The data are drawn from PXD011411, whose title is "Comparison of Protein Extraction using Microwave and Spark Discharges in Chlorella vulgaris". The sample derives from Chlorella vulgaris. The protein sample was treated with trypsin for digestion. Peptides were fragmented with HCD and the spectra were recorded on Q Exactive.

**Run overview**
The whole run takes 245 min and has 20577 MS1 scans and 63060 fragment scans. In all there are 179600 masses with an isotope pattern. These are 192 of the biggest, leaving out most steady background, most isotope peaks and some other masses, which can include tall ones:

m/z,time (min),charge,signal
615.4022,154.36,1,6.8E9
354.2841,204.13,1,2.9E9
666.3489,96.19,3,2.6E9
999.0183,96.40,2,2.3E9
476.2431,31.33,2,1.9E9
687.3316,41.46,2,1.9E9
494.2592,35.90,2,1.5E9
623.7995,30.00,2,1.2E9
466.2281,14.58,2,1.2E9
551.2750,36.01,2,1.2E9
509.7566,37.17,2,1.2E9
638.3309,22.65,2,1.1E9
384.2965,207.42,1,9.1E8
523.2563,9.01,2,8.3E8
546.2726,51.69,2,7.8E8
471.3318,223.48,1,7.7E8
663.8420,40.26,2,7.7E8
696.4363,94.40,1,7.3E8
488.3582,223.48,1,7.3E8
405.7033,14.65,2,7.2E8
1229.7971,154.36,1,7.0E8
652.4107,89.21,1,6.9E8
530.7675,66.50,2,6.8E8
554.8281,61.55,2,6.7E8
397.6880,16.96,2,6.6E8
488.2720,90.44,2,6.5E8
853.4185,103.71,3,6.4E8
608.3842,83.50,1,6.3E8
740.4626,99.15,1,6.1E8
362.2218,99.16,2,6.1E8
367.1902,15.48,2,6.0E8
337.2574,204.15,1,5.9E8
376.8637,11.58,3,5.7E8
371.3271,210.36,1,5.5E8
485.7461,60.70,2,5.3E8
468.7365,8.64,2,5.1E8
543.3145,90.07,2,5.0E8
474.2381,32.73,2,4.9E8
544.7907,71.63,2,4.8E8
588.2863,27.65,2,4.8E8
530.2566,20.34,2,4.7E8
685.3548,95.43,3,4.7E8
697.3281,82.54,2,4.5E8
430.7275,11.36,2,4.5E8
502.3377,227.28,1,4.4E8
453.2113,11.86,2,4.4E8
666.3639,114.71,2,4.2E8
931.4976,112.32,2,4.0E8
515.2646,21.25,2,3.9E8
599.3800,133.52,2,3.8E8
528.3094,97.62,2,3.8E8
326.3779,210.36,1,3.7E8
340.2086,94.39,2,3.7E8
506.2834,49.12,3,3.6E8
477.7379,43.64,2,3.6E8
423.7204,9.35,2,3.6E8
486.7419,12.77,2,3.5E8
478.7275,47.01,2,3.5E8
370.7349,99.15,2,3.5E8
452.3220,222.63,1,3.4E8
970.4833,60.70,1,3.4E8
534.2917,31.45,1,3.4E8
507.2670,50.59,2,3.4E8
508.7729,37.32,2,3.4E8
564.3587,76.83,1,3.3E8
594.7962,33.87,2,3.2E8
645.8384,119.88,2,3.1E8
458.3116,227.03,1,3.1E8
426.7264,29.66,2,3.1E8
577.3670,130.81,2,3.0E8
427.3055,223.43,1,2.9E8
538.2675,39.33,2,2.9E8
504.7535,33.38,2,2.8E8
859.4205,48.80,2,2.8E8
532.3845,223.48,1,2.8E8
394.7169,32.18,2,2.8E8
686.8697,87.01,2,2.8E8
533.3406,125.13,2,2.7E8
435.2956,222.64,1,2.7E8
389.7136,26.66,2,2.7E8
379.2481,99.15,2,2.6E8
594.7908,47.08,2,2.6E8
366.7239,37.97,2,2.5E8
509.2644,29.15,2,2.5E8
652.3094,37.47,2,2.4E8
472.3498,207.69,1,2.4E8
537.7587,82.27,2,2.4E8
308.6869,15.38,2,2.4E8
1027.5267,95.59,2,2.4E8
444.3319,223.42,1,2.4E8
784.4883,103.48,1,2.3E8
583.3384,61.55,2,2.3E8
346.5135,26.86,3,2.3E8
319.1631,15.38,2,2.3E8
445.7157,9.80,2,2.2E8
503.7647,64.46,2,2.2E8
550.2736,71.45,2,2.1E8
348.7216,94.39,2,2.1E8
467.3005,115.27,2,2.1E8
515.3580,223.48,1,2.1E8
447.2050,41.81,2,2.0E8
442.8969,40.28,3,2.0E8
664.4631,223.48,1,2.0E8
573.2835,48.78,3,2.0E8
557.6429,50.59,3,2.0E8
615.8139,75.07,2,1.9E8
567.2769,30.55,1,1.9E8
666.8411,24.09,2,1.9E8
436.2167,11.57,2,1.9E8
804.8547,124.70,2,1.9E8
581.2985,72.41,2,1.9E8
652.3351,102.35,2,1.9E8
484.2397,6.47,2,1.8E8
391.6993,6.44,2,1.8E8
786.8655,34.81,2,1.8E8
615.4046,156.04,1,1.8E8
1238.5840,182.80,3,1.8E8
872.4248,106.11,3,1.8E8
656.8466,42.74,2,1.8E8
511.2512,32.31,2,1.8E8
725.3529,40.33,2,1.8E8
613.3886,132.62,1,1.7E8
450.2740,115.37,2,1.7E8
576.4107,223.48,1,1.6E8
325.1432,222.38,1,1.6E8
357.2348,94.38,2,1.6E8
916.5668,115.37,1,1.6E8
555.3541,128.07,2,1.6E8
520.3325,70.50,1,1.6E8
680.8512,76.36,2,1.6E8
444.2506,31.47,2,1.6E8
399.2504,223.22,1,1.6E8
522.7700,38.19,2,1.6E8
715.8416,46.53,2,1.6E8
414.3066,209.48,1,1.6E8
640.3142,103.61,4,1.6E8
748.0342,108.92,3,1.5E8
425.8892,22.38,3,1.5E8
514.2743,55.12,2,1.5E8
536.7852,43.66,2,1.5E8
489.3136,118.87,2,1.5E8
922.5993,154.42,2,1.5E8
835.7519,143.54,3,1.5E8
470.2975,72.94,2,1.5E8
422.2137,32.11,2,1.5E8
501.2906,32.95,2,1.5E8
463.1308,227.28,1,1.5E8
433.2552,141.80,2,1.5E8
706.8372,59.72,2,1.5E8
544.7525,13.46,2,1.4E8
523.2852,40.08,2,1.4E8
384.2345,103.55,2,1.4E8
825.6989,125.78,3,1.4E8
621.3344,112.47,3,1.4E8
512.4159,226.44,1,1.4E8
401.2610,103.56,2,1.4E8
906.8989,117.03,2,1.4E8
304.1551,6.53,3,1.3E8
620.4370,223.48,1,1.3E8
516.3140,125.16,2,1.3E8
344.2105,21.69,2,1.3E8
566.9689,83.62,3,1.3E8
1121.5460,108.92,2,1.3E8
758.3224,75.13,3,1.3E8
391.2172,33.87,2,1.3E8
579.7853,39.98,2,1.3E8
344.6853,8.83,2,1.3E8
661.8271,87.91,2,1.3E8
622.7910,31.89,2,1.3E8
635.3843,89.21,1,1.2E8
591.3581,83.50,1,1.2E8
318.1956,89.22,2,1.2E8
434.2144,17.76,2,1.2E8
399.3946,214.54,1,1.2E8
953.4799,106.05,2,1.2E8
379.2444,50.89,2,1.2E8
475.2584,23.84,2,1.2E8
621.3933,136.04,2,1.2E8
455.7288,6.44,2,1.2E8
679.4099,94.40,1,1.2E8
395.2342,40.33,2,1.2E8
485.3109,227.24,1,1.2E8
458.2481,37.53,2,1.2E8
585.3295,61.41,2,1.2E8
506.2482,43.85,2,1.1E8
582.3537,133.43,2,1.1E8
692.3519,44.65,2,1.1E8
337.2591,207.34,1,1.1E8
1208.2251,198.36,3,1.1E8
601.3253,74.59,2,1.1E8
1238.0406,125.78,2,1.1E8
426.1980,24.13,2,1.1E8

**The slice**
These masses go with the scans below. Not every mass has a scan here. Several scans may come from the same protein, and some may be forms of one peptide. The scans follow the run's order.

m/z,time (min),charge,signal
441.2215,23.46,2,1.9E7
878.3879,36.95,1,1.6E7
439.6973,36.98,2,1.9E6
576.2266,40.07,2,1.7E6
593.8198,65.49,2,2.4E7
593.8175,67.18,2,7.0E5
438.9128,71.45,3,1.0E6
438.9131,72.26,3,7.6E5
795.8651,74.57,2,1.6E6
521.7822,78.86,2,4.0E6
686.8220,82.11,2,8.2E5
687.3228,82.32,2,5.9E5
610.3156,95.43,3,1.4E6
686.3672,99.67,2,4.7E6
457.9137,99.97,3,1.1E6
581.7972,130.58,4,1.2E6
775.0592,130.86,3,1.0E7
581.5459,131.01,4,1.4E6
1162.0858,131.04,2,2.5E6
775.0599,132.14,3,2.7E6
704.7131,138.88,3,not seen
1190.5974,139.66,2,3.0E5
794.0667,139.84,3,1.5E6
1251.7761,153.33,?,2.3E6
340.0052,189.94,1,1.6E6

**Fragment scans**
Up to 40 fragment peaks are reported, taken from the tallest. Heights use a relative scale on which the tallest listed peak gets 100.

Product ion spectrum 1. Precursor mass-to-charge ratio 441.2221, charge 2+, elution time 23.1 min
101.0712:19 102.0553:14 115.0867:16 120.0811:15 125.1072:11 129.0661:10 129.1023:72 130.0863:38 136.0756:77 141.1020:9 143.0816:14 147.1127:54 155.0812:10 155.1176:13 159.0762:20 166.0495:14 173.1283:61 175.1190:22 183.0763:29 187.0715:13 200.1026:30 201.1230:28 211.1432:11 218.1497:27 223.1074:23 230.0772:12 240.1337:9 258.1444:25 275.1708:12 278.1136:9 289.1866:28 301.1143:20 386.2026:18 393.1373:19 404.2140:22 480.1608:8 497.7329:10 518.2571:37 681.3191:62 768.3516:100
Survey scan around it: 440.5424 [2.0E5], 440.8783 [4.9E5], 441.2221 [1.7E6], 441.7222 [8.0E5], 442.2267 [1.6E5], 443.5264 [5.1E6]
Peak annotations: 147.1127: y1 +K | 218.1497: y2 +A | 289.1866: y3 +A | 404.2140: y4 +D | 518.2571: y5 +N | 681.3191: y6 +Y | 768.3516: y7 +S | 201.1230: b2 +LS | 129.1023: y1-18 | 130.0863: y1-17 | 386.2026: y4-18 | 173.1283: a2 | 115.0867: int. AA-28 | 143.0816: int. AA | 159.0762: int. DA-28 | 187.0715: int. DA | 230.0772: int. ND | 278.1136: int. YN | 301.1143: int. NDA | 393.1373: int. YND | 136.0756: immonium Y
Shortlist:
1. LSYNDAAK, 99%

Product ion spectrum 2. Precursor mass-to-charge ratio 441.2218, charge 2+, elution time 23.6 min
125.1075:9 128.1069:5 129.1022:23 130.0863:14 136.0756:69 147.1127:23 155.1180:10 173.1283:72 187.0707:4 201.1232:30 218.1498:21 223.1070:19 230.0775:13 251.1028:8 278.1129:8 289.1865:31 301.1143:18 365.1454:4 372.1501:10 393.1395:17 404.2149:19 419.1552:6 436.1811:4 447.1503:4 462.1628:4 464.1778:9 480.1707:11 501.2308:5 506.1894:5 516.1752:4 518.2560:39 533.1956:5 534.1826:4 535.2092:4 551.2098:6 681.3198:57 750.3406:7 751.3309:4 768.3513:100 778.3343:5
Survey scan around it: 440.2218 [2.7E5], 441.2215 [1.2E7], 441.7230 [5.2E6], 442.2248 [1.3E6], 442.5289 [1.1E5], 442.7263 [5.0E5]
The same precursor as scan 1. The peaks in common include that scan's b2, y1, y2, y3, y4, y5, y6 and y7.
Peak annotations: 147.1127: y1 +K | 218.1498: y2 +A | 289.1865: y3 +A | 404.2149: y4 +D | 518.2560: y5 +N | 681.3198: y6 +Y | 768.3513: y7 +S | 201.1232: b2 +LS | 129.1022: y1-18 | 130.0863: y1-17 | 501.2308: y5-17 | 750.3406: y7-18 | 751.3309: y7-17 | 173.1283: a2 | 187.0707: int. DA | 223.1070: int. SY-28 | 230.0775: int. ND | 251.1028: int. SY | 278.1129: int. YN | 301.1143: int. NDA | 365.1454: int. SYN | 372.1501: int. NDAA | 393.1395: int. YND | 464.1778: int. YNDA | 480.1707: int. SYND | 136.0756: immonium Y
Shortlist:
1. LSYNDAAK, 99%

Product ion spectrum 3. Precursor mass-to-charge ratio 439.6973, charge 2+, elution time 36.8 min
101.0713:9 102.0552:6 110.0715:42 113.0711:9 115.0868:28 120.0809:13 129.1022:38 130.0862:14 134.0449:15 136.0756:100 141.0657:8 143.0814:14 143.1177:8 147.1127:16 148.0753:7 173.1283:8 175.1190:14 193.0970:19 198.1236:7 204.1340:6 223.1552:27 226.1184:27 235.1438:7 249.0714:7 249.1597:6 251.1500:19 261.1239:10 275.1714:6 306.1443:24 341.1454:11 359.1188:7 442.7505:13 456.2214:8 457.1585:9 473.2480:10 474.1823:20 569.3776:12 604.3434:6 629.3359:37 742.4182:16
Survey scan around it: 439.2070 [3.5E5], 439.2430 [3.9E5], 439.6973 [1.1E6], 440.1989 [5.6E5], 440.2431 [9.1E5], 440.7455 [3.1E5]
Peak annotations: 134.0449: y1 +D | 249.0714: y2 +D | 474.1823: y4 +PQ | 143.0814: b2 +AA | 306.1443: b3 +Y | 359.1188: y3-18 | 457.1585: y4-17 | 115.0868: a2 | 341.1454: int. PQD | 101.0713: immonium Q | 136.0756: immonium Y
Shortlist:
1. AAYVPQDD, 85%

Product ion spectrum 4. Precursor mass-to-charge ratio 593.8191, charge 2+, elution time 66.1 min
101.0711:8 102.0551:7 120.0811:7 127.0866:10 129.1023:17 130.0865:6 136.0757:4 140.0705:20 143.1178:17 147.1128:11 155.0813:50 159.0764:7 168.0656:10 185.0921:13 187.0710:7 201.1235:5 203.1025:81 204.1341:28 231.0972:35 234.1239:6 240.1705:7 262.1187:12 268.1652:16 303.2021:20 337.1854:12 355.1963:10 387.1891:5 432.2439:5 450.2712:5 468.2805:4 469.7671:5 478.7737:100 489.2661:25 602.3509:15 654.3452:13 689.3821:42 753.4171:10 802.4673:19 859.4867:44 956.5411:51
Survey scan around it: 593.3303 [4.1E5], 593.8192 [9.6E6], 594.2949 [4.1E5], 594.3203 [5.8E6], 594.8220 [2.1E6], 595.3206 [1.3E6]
Peak annotations: 147.1128: y1 +K | 204.1341: y2 +G | 303.2021: y3 +V | 432.2439: y4 +E | 489.2661: y5 +G | 602.3509: y6 +L | 689.3821: y7 +S | 802.4673: y8 +L | 859.4867: y9 +G | 956.5411: y10 +P | 478.7737: y10^2+ | 231.0972: b2 +TE | 129.1023: y1-18 | 130.0865: y1-17 | 469.7671: y10-18^2+ | 203.1025: a2 | 127.0866: int. PG-28 | 155.0813: int. PG | 159.0764: int. GE-28 | 187.0710: int. GE | 201.1235: int. LS | 268.1652: int. PGL | 355.1963: int. PGLS | 387.1891: int. SLGE | 468.2805: int. PGLSL | 102.0551: immonium E
Shortlist:
1. TEPGLSLGEVGK, 99%

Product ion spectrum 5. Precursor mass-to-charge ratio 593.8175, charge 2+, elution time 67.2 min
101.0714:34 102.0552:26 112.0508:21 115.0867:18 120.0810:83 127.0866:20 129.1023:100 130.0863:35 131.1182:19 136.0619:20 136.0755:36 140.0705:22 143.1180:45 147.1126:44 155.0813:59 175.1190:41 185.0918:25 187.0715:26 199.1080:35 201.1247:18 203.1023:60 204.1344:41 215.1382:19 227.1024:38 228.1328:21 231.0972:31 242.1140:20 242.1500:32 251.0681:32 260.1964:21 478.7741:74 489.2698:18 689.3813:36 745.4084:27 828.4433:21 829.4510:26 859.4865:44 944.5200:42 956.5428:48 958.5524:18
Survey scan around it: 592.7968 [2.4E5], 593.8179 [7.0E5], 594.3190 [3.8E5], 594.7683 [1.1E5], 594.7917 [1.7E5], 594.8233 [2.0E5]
The same precursor as scan 4. Shared peaks include scan 4's b2, y1, y2, y5, y7, y9, y10 and y10^2+.
Peak annotations: 147.1126: y1 +K | 204.1344: y2 +G | 489.2698: y5 +GEV | 689.3813: y7 +SL | 859.4865: y9 +GL | 956.5428: y10 +P | 478.7741: y10^2+ | 231.0972: b2 +TE | 129.1023: y1-18 | 130.0863: y1-17 | 203.1023: a2 | 102.0552: immonium E
Shortlist:
1. TEPGLSLGEVGK, 99%

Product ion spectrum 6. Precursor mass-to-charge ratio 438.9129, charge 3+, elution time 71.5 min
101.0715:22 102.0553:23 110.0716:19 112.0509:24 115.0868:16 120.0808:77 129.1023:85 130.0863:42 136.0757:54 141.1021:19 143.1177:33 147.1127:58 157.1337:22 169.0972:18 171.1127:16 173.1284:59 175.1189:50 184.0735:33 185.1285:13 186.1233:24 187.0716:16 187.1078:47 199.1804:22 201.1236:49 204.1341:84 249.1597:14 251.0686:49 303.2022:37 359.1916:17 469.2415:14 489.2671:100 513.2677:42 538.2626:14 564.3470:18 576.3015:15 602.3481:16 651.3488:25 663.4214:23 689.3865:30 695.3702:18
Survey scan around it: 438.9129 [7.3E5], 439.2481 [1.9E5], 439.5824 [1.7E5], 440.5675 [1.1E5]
Compared with scan 4, this peptide measures about 128.09 Da heavier. The peaks in common include scan 4's y1, y2, y3, y5, y6 and y7. Shifted by that mass: that scan's b2 to 359.1916 (b3 here).
Peak annotations: 147.1127: y1 +K | 204.1341: y2 +G | 303.2022: y3 +V | 489.2671: y5 +GE | 602.3481: y6 +L | 689.3865: y7 +S | 359.1916: b3 +KTE | 513.2677: b5 +PG | 129.1023: y1-18 | 130.0863: y1-17 | 186.1233: y2-18 | 187.1078: y2-17 | 695.3702: b7-18 | 576.3015: b12-17^2+ | 102.0553: immonium E
Shortlist:
1. KTEPGLSLGEVGK, 99%

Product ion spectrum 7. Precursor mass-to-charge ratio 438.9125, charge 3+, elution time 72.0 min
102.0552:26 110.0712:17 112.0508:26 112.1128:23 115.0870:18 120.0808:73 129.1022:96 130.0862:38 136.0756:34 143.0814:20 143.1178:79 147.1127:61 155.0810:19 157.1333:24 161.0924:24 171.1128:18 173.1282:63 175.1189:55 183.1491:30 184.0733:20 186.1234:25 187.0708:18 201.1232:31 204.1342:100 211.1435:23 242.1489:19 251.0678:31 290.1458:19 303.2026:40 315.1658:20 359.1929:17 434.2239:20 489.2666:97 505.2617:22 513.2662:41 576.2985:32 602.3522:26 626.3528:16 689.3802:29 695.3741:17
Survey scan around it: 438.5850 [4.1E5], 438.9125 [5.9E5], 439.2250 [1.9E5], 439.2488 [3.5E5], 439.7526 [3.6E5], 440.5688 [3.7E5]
The same precursor as scan 6. The peaks in common include scan 6's b3, b5, y1, y2, y3, y5, y6 and y7.
Peak annotations: 147.1127: y1 +K | 204.1342: y2 +G | 303.2026: y3 +V | 489.2666: y5 +GE | 602.3522: y6 +L | 689.3802: y7 +S | 359.1929: b3 +KTE | 513.2662: b5 +PG | 626.3528: b6 +L | 129.1022: y1-18 | 130.0862: y1-17 | 186.1234: y2-18 | 695.3741: b7-18 | 576.2985: b12-17^2+ | 102.0552: immonium E
Shortlist:
1. KTEPGLSLGEVGK, 99%

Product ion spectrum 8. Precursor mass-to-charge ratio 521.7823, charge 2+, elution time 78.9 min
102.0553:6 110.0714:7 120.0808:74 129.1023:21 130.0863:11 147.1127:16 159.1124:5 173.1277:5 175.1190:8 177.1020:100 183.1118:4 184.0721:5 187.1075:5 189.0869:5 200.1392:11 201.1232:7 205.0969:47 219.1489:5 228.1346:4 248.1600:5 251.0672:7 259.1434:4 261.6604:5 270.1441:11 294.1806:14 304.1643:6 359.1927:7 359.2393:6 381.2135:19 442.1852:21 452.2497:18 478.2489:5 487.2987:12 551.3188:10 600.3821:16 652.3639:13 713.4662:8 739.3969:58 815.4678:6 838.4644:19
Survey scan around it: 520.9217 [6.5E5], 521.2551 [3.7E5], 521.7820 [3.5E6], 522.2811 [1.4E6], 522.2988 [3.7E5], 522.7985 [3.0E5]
Peak annotations: 147.1127: y1 +K | 294.1806: y2 +F | 381.2135: y3 +S | 452.2497: y4 +A | 551.3188: y5 +V | 652.3639: y6 +T | 739.3969: y7 +S | 838.4644: y8 +V | 205.0969: b2 +GF | 304.1643: b3 +V | 129.1023: y1-18 | 130.0863: y1-17 | 177.1020: a2 | 159.1124: int. VS-28 | 173.1277: int. TV-28 | 183.1118: int. TV-18 | 187.1075: int. VS | 189.0869: int. ST | 201.1232: int. TV | 359.1927: int. STVA | 120.0808: immonium F
Shortlist:
1. GFVSTVASFK, 99%

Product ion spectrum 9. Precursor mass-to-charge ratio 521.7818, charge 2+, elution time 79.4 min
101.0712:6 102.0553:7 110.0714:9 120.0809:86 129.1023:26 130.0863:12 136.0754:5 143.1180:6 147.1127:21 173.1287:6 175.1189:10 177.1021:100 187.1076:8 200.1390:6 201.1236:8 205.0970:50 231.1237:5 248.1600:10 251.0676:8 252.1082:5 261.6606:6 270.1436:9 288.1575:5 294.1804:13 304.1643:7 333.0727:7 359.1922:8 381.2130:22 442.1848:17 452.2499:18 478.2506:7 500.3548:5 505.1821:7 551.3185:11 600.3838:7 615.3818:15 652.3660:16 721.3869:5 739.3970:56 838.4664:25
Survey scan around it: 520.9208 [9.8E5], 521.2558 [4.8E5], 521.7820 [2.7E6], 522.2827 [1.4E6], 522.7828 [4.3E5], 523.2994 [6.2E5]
The same precursor as scan 8. The peaks in common include scan 8's y1, y2, y3, y4, y5, y6, y7 and y8.
Peak annotations: 147.1127: y1 +K | 294.1804: y2 +F | 381.2130: y3 +S | 452.2499: y4 +A | 551.3185: y5 +V | 652.3660: y6 +T | 739.3970: y7 +S | 838.4664: y8 +V | 205.0970: b2 +GF | 304.1643: b3 +V | 129.1023: y1-18 | 130.0863: y1-17 | 721.3869: y7-18 | 177.1021: a2 | 173.1287: int. TV-28 | 187.1076: int. VS | 201.1236: int. TV | 270.1436: int. VST-18 | 288.1575: int. VST | 359.1922: int. STVA | 120.0809: immonium F
Shortlist:
1. GFVSTVASFK, 99%

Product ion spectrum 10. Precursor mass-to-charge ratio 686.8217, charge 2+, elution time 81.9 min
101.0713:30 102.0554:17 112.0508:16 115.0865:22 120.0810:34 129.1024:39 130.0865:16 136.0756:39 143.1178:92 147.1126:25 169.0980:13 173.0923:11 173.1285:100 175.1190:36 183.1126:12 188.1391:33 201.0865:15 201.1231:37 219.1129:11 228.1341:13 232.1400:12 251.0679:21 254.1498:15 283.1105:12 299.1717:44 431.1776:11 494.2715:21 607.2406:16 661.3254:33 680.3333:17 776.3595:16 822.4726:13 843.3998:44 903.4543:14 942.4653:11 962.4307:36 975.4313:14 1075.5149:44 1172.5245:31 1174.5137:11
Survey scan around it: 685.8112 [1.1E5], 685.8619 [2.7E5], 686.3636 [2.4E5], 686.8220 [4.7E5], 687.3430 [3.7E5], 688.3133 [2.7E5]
Peak annotations: 175.1190: y1 +R | 232.1400: y2 +G | 494.2715: y4 +YV | 680.3333: y6 +AD | 843.3998: y7 +Y | 942.4653: y8 +V | 1172.5245: y10 +DD | 201.1231: b2 +TV | 431.1776: b4 +DD | 183.1126: b2-18 | 173.1285: a2 | 136.0756: immonium Y
Shortlist:
1. TVDDVYADYVGR, 99%

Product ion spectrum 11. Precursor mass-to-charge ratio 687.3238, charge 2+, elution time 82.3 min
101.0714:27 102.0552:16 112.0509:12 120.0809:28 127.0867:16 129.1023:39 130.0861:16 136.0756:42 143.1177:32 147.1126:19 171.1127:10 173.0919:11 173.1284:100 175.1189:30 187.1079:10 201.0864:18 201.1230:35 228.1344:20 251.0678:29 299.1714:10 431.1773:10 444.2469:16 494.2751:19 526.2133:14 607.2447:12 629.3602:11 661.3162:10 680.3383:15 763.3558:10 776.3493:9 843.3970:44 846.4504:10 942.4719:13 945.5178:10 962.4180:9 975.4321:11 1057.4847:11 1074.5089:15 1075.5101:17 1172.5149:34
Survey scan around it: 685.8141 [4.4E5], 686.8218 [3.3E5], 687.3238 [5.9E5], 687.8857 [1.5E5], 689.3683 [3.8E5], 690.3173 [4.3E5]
Peak annotations: 175.1189: y1 +R | 494.2751: y4 +YVG | 680.3383: y6 +AD | 843.3970: y7 +Y | 942.4719: y8 +V | 1057.4847: y9 +D | 1172.5149: y10 +D | 201.1230: b2 +TV | 431.1773: b4 +DD | 173.1284: a2 | 136.0756: immonium Y
Shortlist:
1. TVDDVYADYVGR with an M+1 precursor, 99%

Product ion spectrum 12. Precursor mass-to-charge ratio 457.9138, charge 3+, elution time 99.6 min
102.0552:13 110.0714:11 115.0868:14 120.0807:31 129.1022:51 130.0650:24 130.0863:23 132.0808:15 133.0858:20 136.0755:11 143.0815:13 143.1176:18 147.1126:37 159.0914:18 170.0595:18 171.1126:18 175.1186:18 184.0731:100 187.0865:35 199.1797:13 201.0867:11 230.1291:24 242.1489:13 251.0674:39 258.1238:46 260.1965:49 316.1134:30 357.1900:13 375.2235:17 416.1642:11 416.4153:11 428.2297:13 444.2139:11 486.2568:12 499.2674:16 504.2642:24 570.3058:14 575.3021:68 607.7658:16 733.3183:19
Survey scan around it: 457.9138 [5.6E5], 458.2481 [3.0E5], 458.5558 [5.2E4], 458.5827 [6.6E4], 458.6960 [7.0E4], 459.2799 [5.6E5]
Peak annotations: 147.1126: y1 +K | 260.1965: y2 +L | 375.2235: y3 +D | 504.2642: y4 +E | 575.3021: y5 +A | 258.1238: b2 +AW | 357.1900: b3 +V | 428.2297: b4 +A | 499.2674: b5 +A | 570.3058: b6 +A | 129.1022: y1-18 | 130.0863: y1-17 | 486.2568: y4-18 | 230.1291: a2 | 242.1489: int. VAA | 316.1134: int. AED | 102.0552: immonium E | 159.0914: immonium W
Shortlist:
1. AWVAAANIAEDLK, 99%

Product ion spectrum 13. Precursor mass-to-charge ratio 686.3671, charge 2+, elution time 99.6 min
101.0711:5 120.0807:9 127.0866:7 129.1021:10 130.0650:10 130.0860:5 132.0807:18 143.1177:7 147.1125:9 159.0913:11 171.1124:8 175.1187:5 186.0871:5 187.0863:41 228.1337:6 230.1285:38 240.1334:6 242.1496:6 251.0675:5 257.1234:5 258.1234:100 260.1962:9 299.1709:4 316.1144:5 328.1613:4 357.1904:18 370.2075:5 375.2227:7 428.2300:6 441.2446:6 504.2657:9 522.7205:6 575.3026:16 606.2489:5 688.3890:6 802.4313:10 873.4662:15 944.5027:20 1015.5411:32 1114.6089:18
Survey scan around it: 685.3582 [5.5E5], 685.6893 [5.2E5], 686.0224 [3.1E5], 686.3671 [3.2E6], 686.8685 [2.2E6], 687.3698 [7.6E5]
The same neutral mass as scan 12, at another charge and at about the same time. Recurring here: that scan's b2, b3, b4, y1, y2, y3, y4 and y5.
Peak annotations: 147.1125: y1 +K | 260.1962: y2 +L | 375.2227: y3 +D | 504.2657: y4 +E | 575.3026: y5 +A | 688.3890: y6 +I | 802.4313: y7 +N | 873.4662: y8 +A | 944.5027: y9 +A | 1015.5411: y10 +A | 1114.6089: y11 +V | 258.1234: b2 +AW | 357.1904: b3 +V | 428.2300: b4 +A | 129.1021: y1-18 | 130.0860: y1-17 | 230.1285: a2 | 143.1177: int. VA-28 | 171.1124: int. VA | 186.0871: int. AN | 228.1337: int. NI | 242.1496: int. VAA | 257.1234: int. AAN | 299.1709: int. ANI | 316.1144: int. AED | 328.1613: int. AAAN | 370.2075: int. AANI | 159.0913: immonium W
Shortlist:
1. AWVAAANIAEDLK, 99%

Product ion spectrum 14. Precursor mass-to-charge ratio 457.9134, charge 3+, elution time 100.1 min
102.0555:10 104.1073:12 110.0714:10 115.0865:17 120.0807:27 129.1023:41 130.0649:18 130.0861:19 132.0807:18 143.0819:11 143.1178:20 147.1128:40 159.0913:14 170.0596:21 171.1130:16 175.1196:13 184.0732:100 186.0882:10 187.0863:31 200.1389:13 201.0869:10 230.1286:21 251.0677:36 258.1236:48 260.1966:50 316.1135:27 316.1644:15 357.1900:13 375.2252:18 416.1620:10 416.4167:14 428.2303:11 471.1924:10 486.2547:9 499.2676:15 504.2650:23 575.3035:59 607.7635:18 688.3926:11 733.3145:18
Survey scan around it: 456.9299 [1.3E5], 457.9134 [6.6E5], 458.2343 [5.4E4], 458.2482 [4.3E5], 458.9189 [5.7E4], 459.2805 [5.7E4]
The same precursor as scan 12. Recurring here: that scan's b3, b4, b5, y1, y2, y3, y4 and y5.
Peak annotations: 147.1128: y1 +K | 260.1966: y2 +L | 375.2252: y3 +D | 504.2650: y4 +E | 575.3035: y5 +A | 688.3926: y6 +I | 258.1236: b2 +AW | 357.1900: b3 +V | 428.2303: b4 +A | 499.2676: b5 +A | 129.1023: y1-18 | 130.0861: y1-17 | 486.2547: y4-18 | 230.1286: a2 | 316.1135: int. AED | 102.0555: immonium E | 159.0913: immonium W
Shortlist:
1. AWVAAANIAEDLK, 99%

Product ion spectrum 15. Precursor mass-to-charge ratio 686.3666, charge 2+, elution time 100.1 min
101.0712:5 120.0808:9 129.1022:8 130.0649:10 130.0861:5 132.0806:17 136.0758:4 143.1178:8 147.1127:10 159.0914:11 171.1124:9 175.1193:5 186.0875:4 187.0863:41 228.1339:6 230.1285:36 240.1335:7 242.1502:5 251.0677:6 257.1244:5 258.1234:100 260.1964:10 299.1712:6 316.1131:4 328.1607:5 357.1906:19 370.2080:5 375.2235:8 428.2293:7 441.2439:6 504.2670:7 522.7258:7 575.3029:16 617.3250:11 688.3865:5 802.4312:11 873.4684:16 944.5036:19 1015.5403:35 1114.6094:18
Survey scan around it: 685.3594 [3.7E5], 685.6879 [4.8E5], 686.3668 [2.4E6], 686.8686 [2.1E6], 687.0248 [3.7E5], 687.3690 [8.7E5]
The same neutral mass as scan 14, in a different charge state and at about the same time. Recurring here: scan 14's b3, b4, y1, y2, y3, y4, y5 and y6.
Peak annotations: 147.1127: y1 +K | 260.1964: y2 +L | 375.2235: y3 +D | 504.2670: y4 +E | 575.3029: y5 +A | 688.3865: y6 +I | 802.4312: y7 +N | 873.4684: y8 +A | 944.5036: y9 +A | 1015.5403: y10 +A | 1114.6094: y11 +V | 258.1234: b2 +AW | 357.1906: b3 +V | 428.2293: b4 +A | 129.1022: y1-18 | 130.0861: y1-17 | 230.1285: a2 | 143.1178: int. VA-28 | 171.1124: int. VA | 186.0875: int. AN | 228.1339: int. NI | 242.1502: int. VAA | 257.1244: int. AAN | 299.1712: int. ANI | 316.1131: int. AED | 328.1607: int. AAAN | 370.2080: int. AANI | 159.0914: immonium W
Shortlist:
1. AWVAAANIAEDLK, 99%

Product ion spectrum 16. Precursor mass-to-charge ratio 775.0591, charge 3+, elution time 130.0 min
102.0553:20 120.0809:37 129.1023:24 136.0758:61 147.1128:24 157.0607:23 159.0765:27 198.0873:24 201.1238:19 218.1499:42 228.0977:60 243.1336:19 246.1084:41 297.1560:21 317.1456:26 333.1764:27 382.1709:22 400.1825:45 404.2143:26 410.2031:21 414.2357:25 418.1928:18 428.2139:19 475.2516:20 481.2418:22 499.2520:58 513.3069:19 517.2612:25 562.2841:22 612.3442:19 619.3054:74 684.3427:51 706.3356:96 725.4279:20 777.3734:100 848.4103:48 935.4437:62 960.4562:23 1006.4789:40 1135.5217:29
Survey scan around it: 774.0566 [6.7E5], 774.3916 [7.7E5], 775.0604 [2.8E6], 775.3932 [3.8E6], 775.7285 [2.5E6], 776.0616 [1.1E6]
Peak annotations: 147.1128: y1 +K | 218.1499: y2 +A | 333.1764: y3 +D | 404.2143: y4 +A | 475.2516: y5 +A | 562.2841: y6 +S | 619.3054: y7 +G | 706.3356: y8 +S | 777.3734: y9 +A | 848.4103: y10 +A | 935.4437: y11 +S | 1006.4789: y12 +A | 1135.5217: y13 +E | 246.1084: b3 +SSA | 317.1456: b4 +A | 418.1928: b5 +T | 517.2612: b6 +V | 129.1023: y1-18 | 201.1238: y2-17 | 157.0607: b2-18 | 228.0977: b3-18 | 400.1825: b5-18 | 499.2520: b6-18 | 159.0765: int. SA | 243.1336: int. LE | 102.0553: immonium E
Shortlist:
1. SSAATVLSSLSALEASAASGSAADAK, 99%

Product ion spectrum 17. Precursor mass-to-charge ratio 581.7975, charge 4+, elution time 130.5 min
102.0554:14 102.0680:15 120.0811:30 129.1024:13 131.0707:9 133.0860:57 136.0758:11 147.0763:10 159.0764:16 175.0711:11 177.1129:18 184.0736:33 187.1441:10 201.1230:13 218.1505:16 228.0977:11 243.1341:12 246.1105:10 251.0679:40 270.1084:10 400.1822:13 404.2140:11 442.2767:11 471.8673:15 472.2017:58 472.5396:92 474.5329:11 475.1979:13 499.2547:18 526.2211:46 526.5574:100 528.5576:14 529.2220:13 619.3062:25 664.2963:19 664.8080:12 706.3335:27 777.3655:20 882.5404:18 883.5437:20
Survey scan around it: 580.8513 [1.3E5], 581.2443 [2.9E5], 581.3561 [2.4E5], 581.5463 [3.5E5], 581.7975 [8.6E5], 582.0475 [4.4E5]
Peak annotations: 218.1505: y2 +AK | 404.2140: y4 +AD | 619.3062: y7 +GSA | 706.3335: y8 +S | 777.3655: y9 +A | 175.0711: b2 +SS | 246.1105: b3 +A | 129.1024: y1-18 | 201.1230: y2-17 | 228.0977: b3-18 | 400.1822: b5-18 | 499.2547: b6-18 | 147.0763: a2 | 102.0554: immonium E
Shortlist:
1. SSAATVLSSLSALEASAASGSAADAK with an M+1 precursor, 90%

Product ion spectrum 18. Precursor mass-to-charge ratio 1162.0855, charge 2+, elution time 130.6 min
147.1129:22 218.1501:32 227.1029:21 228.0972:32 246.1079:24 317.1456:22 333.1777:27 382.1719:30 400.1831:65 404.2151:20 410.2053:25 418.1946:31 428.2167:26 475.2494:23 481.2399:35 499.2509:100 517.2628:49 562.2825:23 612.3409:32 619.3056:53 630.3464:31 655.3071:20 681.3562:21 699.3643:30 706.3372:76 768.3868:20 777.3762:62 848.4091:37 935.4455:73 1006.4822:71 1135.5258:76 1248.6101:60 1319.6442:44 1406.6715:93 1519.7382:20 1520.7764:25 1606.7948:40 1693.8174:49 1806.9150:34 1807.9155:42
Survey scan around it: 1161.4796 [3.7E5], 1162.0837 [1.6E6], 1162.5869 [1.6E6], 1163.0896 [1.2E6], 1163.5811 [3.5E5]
Same neutral mass as scan 16, at another charge. Recurring here: scan 16's y6, y7, y8, y9, y10, y11, y12 and y13.
Peak annotations: 147.1129: y1 +K | 218.1501: y2 +A | 333.1777: y3 +D | 404.2151: y4 +A | 475.2494: y5 +A | 562.2825: y6 +S | 619.3056: y7 +G | 706.3372: y8 +S | 777.3762: y9 +A | 848.4091: y10 +A | 935.4455: y11 +S | 1006.4822: y12 +A | 1135.5258: y13 +E | 1248.6101: y14 +L | 1319.6442: y15 +A | 1406.6715: y16 +S | 1606.7948: y18 +SL | 1693.8174: y19 +S | 1806.9150: y20 +L | 246.1079: b3 +SSA | 317.1456: b4 +A | 418.1946: b5 +T | 517.2628: b6 +V | 630.3464: b7 +L | 228.0972: b3-18 | 400.1831: b5-18 | 499.2509: b6-18 | 612.3409: b7-18 | 699.3643: b8-18 | 1807.9155: y20 isotope
Shortlist:
1. SSAATVLSSLSALEASAASGSAADAK, 99%

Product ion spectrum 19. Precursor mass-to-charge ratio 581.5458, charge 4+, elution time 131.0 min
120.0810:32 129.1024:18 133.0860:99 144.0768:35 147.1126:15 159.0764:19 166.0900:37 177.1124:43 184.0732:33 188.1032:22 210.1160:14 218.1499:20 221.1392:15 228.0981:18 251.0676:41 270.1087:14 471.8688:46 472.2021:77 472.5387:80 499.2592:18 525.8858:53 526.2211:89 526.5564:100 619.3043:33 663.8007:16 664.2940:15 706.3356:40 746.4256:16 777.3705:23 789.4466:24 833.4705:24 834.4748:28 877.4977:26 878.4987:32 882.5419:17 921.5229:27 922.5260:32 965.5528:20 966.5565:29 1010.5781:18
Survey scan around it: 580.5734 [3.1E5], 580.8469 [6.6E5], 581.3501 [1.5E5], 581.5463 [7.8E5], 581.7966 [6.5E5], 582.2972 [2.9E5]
Same neutral mass as scan 16, in a different charge state. Shared peaks include scan 16's y1, y2, y7, y8 and y9.
Peak annotations: 147.1126: y1 +K | 218.1499: y2 +A | 619.3043: y7 | 706.3356: y8 +S | 777.3705: y9 +A | 129.1024: y1-18 | 228.0981: b3-18
Shortlist:
1. SSAATVLSSLSALEASAASGSAADAK, 60%

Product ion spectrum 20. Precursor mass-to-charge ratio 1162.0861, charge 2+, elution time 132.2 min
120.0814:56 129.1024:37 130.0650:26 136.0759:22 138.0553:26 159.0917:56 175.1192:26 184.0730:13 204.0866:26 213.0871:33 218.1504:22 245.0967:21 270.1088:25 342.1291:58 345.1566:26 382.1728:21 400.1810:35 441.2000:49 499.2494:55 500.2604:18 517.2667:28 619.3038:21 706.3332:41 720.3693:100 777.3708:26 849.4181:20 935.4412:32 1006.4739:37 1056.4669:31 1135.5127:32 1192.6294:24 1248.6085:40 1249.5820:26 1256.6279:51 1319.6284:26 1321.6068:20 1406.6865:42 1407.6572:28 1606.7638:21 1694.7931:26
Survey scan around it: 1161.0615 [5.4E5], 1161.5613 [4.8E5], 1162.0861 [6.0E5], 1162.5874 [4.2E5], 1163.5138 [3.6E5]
Same precursor as scan 18, but 2 min later. The peaks in common include scan 18's y9, y11, y12, y13, y14, y15, y16 and y18.
Peak annotations: 218.1504: y2 +AK | 619.3038: y7 | 706.3332: y8 +S | 777.3708: y9 +A | 935.4412: y11 +SA | 1006.4739: y12 +A | 1135.5127: y13 +E | 1248.6085: y14 +L | 1319.6284: y15 +A | 1406.6865: y16 +S | 1606.7638: y18 +SL | 517.2667: b6 | 129.1024: y1-18 | 400.1810: b5-18 | 499.2494: b6-18
Shortlist:
1. SSAATVLSSLSALEASAASGSAADAK, 90%

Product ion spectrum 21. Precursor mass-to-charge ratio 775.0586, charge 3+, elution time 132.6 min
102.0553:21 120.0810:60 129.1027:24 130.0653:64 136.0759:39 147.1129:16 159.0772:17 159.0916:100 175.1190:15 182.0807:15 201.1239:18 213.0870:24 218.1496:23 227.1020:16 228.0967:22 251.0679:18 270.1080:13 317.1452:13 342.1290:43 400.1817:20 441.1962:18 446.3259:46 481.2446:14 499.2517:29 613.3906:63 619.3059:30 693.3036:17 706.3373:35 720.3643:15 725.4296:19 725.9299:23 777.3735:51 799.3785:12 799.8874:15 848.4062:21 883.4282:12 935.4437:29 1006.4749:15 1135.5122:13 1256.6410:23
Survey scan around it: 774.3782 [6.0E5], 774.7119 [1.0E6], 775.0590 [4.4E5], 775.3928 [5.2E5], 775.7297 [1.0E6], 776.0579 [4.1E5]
Same precursor as scan 16, but 3 min later. Recurring here: scan 16's y2, y7, y8, y9, y10, y11, y12 and y13.
Peak annotations: 147.1129: y1 +K | 218.1496: y2 +A | 619.3059: y7 | 706.3373: y8 +S | 777.3735: y9 +A | 848.4062: y10 +A | 935.4437: y11 +S | 1006.4749: y12 +A | 1135.5122: y13 +E | 317.1452: b4 | 129.1027: y1-18 | 201.1239: y2-17 | 228.0967: b3-18 | 400.1817: b5-18 | 499.2517: b6-18 | 102.0553: immonium E
Shortlist:
1. SSAATVLSSLSALEASAASGSAADAK, 90%

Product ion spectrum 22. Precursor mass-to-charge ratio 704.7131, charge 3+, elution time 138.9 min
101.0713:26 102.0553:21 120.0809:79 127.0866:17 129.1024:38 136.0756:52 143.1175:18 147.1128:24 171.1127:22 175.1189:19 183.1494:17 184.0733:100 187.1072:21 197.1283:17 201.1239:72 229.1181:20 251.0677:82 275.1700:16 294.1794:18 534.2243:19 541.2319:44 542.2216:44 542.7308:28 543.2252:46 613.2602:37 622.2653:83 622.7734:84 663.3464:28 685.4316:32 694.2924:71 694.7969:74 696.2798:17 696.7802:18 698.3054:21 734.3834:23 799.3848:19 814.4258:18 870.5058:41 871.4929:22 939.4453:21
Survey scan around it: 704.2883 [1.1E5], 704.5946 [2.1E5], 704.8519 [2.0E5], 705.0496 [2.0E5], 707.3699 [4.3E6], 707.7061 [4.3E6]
Peak annotations: nothing assigned
Shortlist: none found

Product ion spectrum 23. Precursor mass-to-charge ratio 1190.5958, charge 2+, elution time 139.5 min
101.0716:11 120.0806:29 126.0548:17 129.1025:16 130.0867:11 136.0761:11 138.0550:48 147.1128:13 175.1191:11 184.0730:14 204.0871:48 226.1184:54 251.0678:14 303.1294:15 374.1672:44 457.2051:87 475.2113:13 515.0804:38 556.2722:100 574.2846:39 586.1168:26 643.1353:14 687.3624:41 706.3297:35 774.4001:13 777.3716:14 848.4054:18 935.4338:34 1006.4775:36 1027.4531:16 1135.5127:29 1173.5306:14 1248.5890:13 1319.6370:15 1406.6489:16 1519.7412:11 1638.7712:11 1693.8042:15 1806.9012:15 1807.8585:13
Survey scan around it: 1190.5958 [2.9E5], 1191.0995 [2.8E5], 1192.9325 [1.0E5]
Compared with scan 20, the neutral mass is about 57.02 Da heavier. Shared peaks include scan 20's y8, y9, y11, y12, y13, y14 and y15. Moved by the same mass: that scan's b6 to 574.2846.
Peak annotations: 147.1128: y1 +K | 706.3297: y8 | 777.3716: y9 +A | 848.4054: y10 +A | 935.4338: y11 +S | 1006.4775: y12 +A | 1135.5127: y13 +E | 1248.5890: y14 +L | 1319.6370: y15 +A | 1406.6489: y16 +S | 1519.7412: y17 +L | 1693.8042: y19 +SS | 1806.9012: y20 +L | 303.1294: b3 +[Carbamidomethyl]-SSA | 374.1672: b4 +A | 475.2113: b5 +T | 574.2846: b6 +V | 687.3624: b7 +L | 774.4001: b8 +S | 129.1025: y1-18 | 130.0867: y1-17 | 457.2051: b5-18 | 556.2722: b6-18
Shortlist:
1. [Carbamidomethyl]-SSAATVLSSLSALEASAASGSAADAK, 75%

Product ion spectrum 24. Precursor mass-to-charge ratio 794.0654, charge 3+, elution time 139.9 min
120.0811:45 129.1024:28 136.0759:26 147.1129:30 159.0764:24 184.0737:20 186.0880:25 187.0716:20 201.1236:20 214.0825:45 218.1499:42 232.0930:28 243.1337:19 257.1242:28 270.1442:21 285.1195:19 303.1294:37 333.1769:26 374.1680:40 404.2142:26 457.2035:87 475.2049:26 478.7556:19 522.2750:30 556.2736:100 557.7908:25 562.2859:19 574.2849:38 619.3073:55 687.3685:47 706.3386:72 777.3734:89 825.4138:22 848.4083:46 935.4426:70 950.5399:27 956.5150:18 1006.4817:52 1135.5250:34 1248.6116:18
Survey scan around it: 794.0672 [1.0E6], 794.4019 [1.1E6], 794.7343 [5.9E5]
Compared with scan 20, this peptide measures about 57.02 Da heavier. Shared peaks include that scan's y2, y7, y8, y9, y11, y12, y13 and y14. Shifted by that mass: that scan's b6 to 574.2849.
Peak annotations: 147.1129: y1 +K | 218.1499: y2 +A | 333.1769: y3 +D | 404.2142: y4 +A | 562.2859: y6 +SA | 619.3073: y7 +G | 706.3386: y8 +S | 777.3734: y9 +A | 848.4083: y10 +A | 935.4426: y11 +S | 1006.4817: y12 +A | 1135.5250: y13 +E | 1248.6116: y14 +L | 232.0930: b2 +[Carbamidomethyl]-SS | 303.1294: b3 +A | 374.1680: b4 +A | 574.2849: b6 +TV | 687.3685: b7 +L | 129.1024: y1-18 | 201.1236: y2-17 | 214.0825: b2-18 | 285.1195: b3-18 | 457.2035: b5-18 | 556.2736: b6-18 | 956.5150: b10-18 | 159.0764: int. SA | 187.0716: int. AD | 243.1337: int. LE
Shortlist:
1. [Carbamidomethyl]-SSAATVLSSLSALEASAASGSAADAK, 75%

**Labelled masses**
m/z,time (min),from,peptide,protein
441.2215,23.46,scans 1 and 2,LSYNDAAK,Maintenance of Photosystem II under High light 2 C-terminal domain-containing protein (A0A9D4THD4)
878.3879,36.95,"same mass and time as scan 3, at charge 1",AAYVPQDD,HMG box domain-containing protein (A0A9D4TPP9)
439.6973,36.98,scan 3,AAYVPQDD,HMG box domain-containing protein (A0A9D4TPP9)
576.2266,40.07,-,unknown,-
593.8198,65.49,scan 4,TEPGLSLGEVGK,HMG box domain-containing protein (A0A9D4TPP9)
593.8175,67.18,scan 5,TEPGLSLGEVGK,HMG box domain-containing protein (A0A9D4TPP9)
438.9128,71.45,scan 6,KTEPGLSLGEVGK,HMG box domain-containing protein (A0A9D4TPP9)
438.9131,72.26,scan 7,KTEPGLSLGEVGK,HMG box domain-containing protein (A0A9D4TPP9)
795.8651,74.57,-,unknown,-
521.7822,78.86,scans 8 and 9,GFVSTVASFK,Maintenance of Photosystem II under High light 2 C-terminal domain-containing protein (A0A9D4THD4)
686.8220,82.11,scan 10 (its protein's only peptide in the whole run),TVDDVYADYVGR,PHD-type domain-containing protein (A0A9D4TPP2) (rests on one peptide)
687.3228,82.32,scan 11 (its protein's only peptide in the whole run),TVDDVYADYVGR with an M+1 precursor,PHD-type domain-containing protein (A0A9D4TPP2) (rests on one peptide)
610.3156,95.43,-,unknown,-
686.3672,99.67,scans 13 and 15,AWVAAANIAEDLK,Maintenance of Photosystem II under High light 2 C-terminal domain-containing protein (A0A9D4THD4)
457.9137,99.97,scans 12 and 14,AWVAAANIAEDLK,Maintenance of Photosystem II under High light 2 C-terminal domain-containing protein (A0A9D4THD4)
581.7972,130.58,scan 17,SSAATVLSSLSALEASAASGSAADAK with an M+1 precursor,Maintenance of Photosystem II under High light 2 C-terminal domain-containing protein (A0A9D4THD4)
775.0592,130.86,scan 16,SSAATVLSSLSALEASAASGSAADAK,Maintenance of Photosystem II under High light 2 C-terminal domain-containing protein (A0A9D4THD4)
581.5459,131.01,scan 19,SSAATVLSSLSALEASAASGSAADAK (uncertain),"Maintenance of Photosystem II under High light 2 C-terminal domain-containing protein (A0A9D4THD4), if the peptide is right"
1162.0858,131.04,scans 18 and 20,SSAATVLSSLSALEASAASGSAADAK,Maintenance of Photosystem II under High light 2 C-terminal domain-containing protein (A0A9D4THD4)
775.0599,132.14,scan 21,SSAATVLSSLSALEASAASGSAADAK,Maintenance of Photosystem II under High light 2 C-terminal domain-containing protein (A0A9D4THD4)
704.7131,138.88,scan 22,unknown,-
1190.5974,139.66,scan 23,[Carbamidomethyl]-SSAATVLSSLSALEASAASGSAADAK (uncertain),"Maintenance of Photosystem II under High light 2 C-terminal domain-containing protein (A0A9D4THD4), if the peptide is right"
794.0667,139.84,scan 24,[Carbamidomethyl]-SSAATVLSSLSALEASAASGSAADAK (uncertain),"Maintenance of Photosystem II under High light 2 C-terminal domain-containing protein (A0A9D4THD4), if the peptide is right"
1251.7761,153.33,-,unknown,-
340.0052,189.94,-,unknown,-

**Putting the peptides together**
- Scans 1, 2, 8, 9, 12, 13, 14, 15, 16, 17, 18, 20 and 21: 4 peptides of Maintenance of Photosystem II under High light 2 C-terminal domain-containing protein (D9Q98_007753, A0A9D4THD4). These scans cover residues 212-245 and 247-269 of its 271 residues. Scans 19, 23 and 24 may belong here too.
- Scans 3, 4, 5, 6 and 7: 3 peptides of HMG box domain-containing protein (D9Q98_004466, A0A9D4TPP9). These scans cover residues 61-73 and 106-113 of its 113 residues.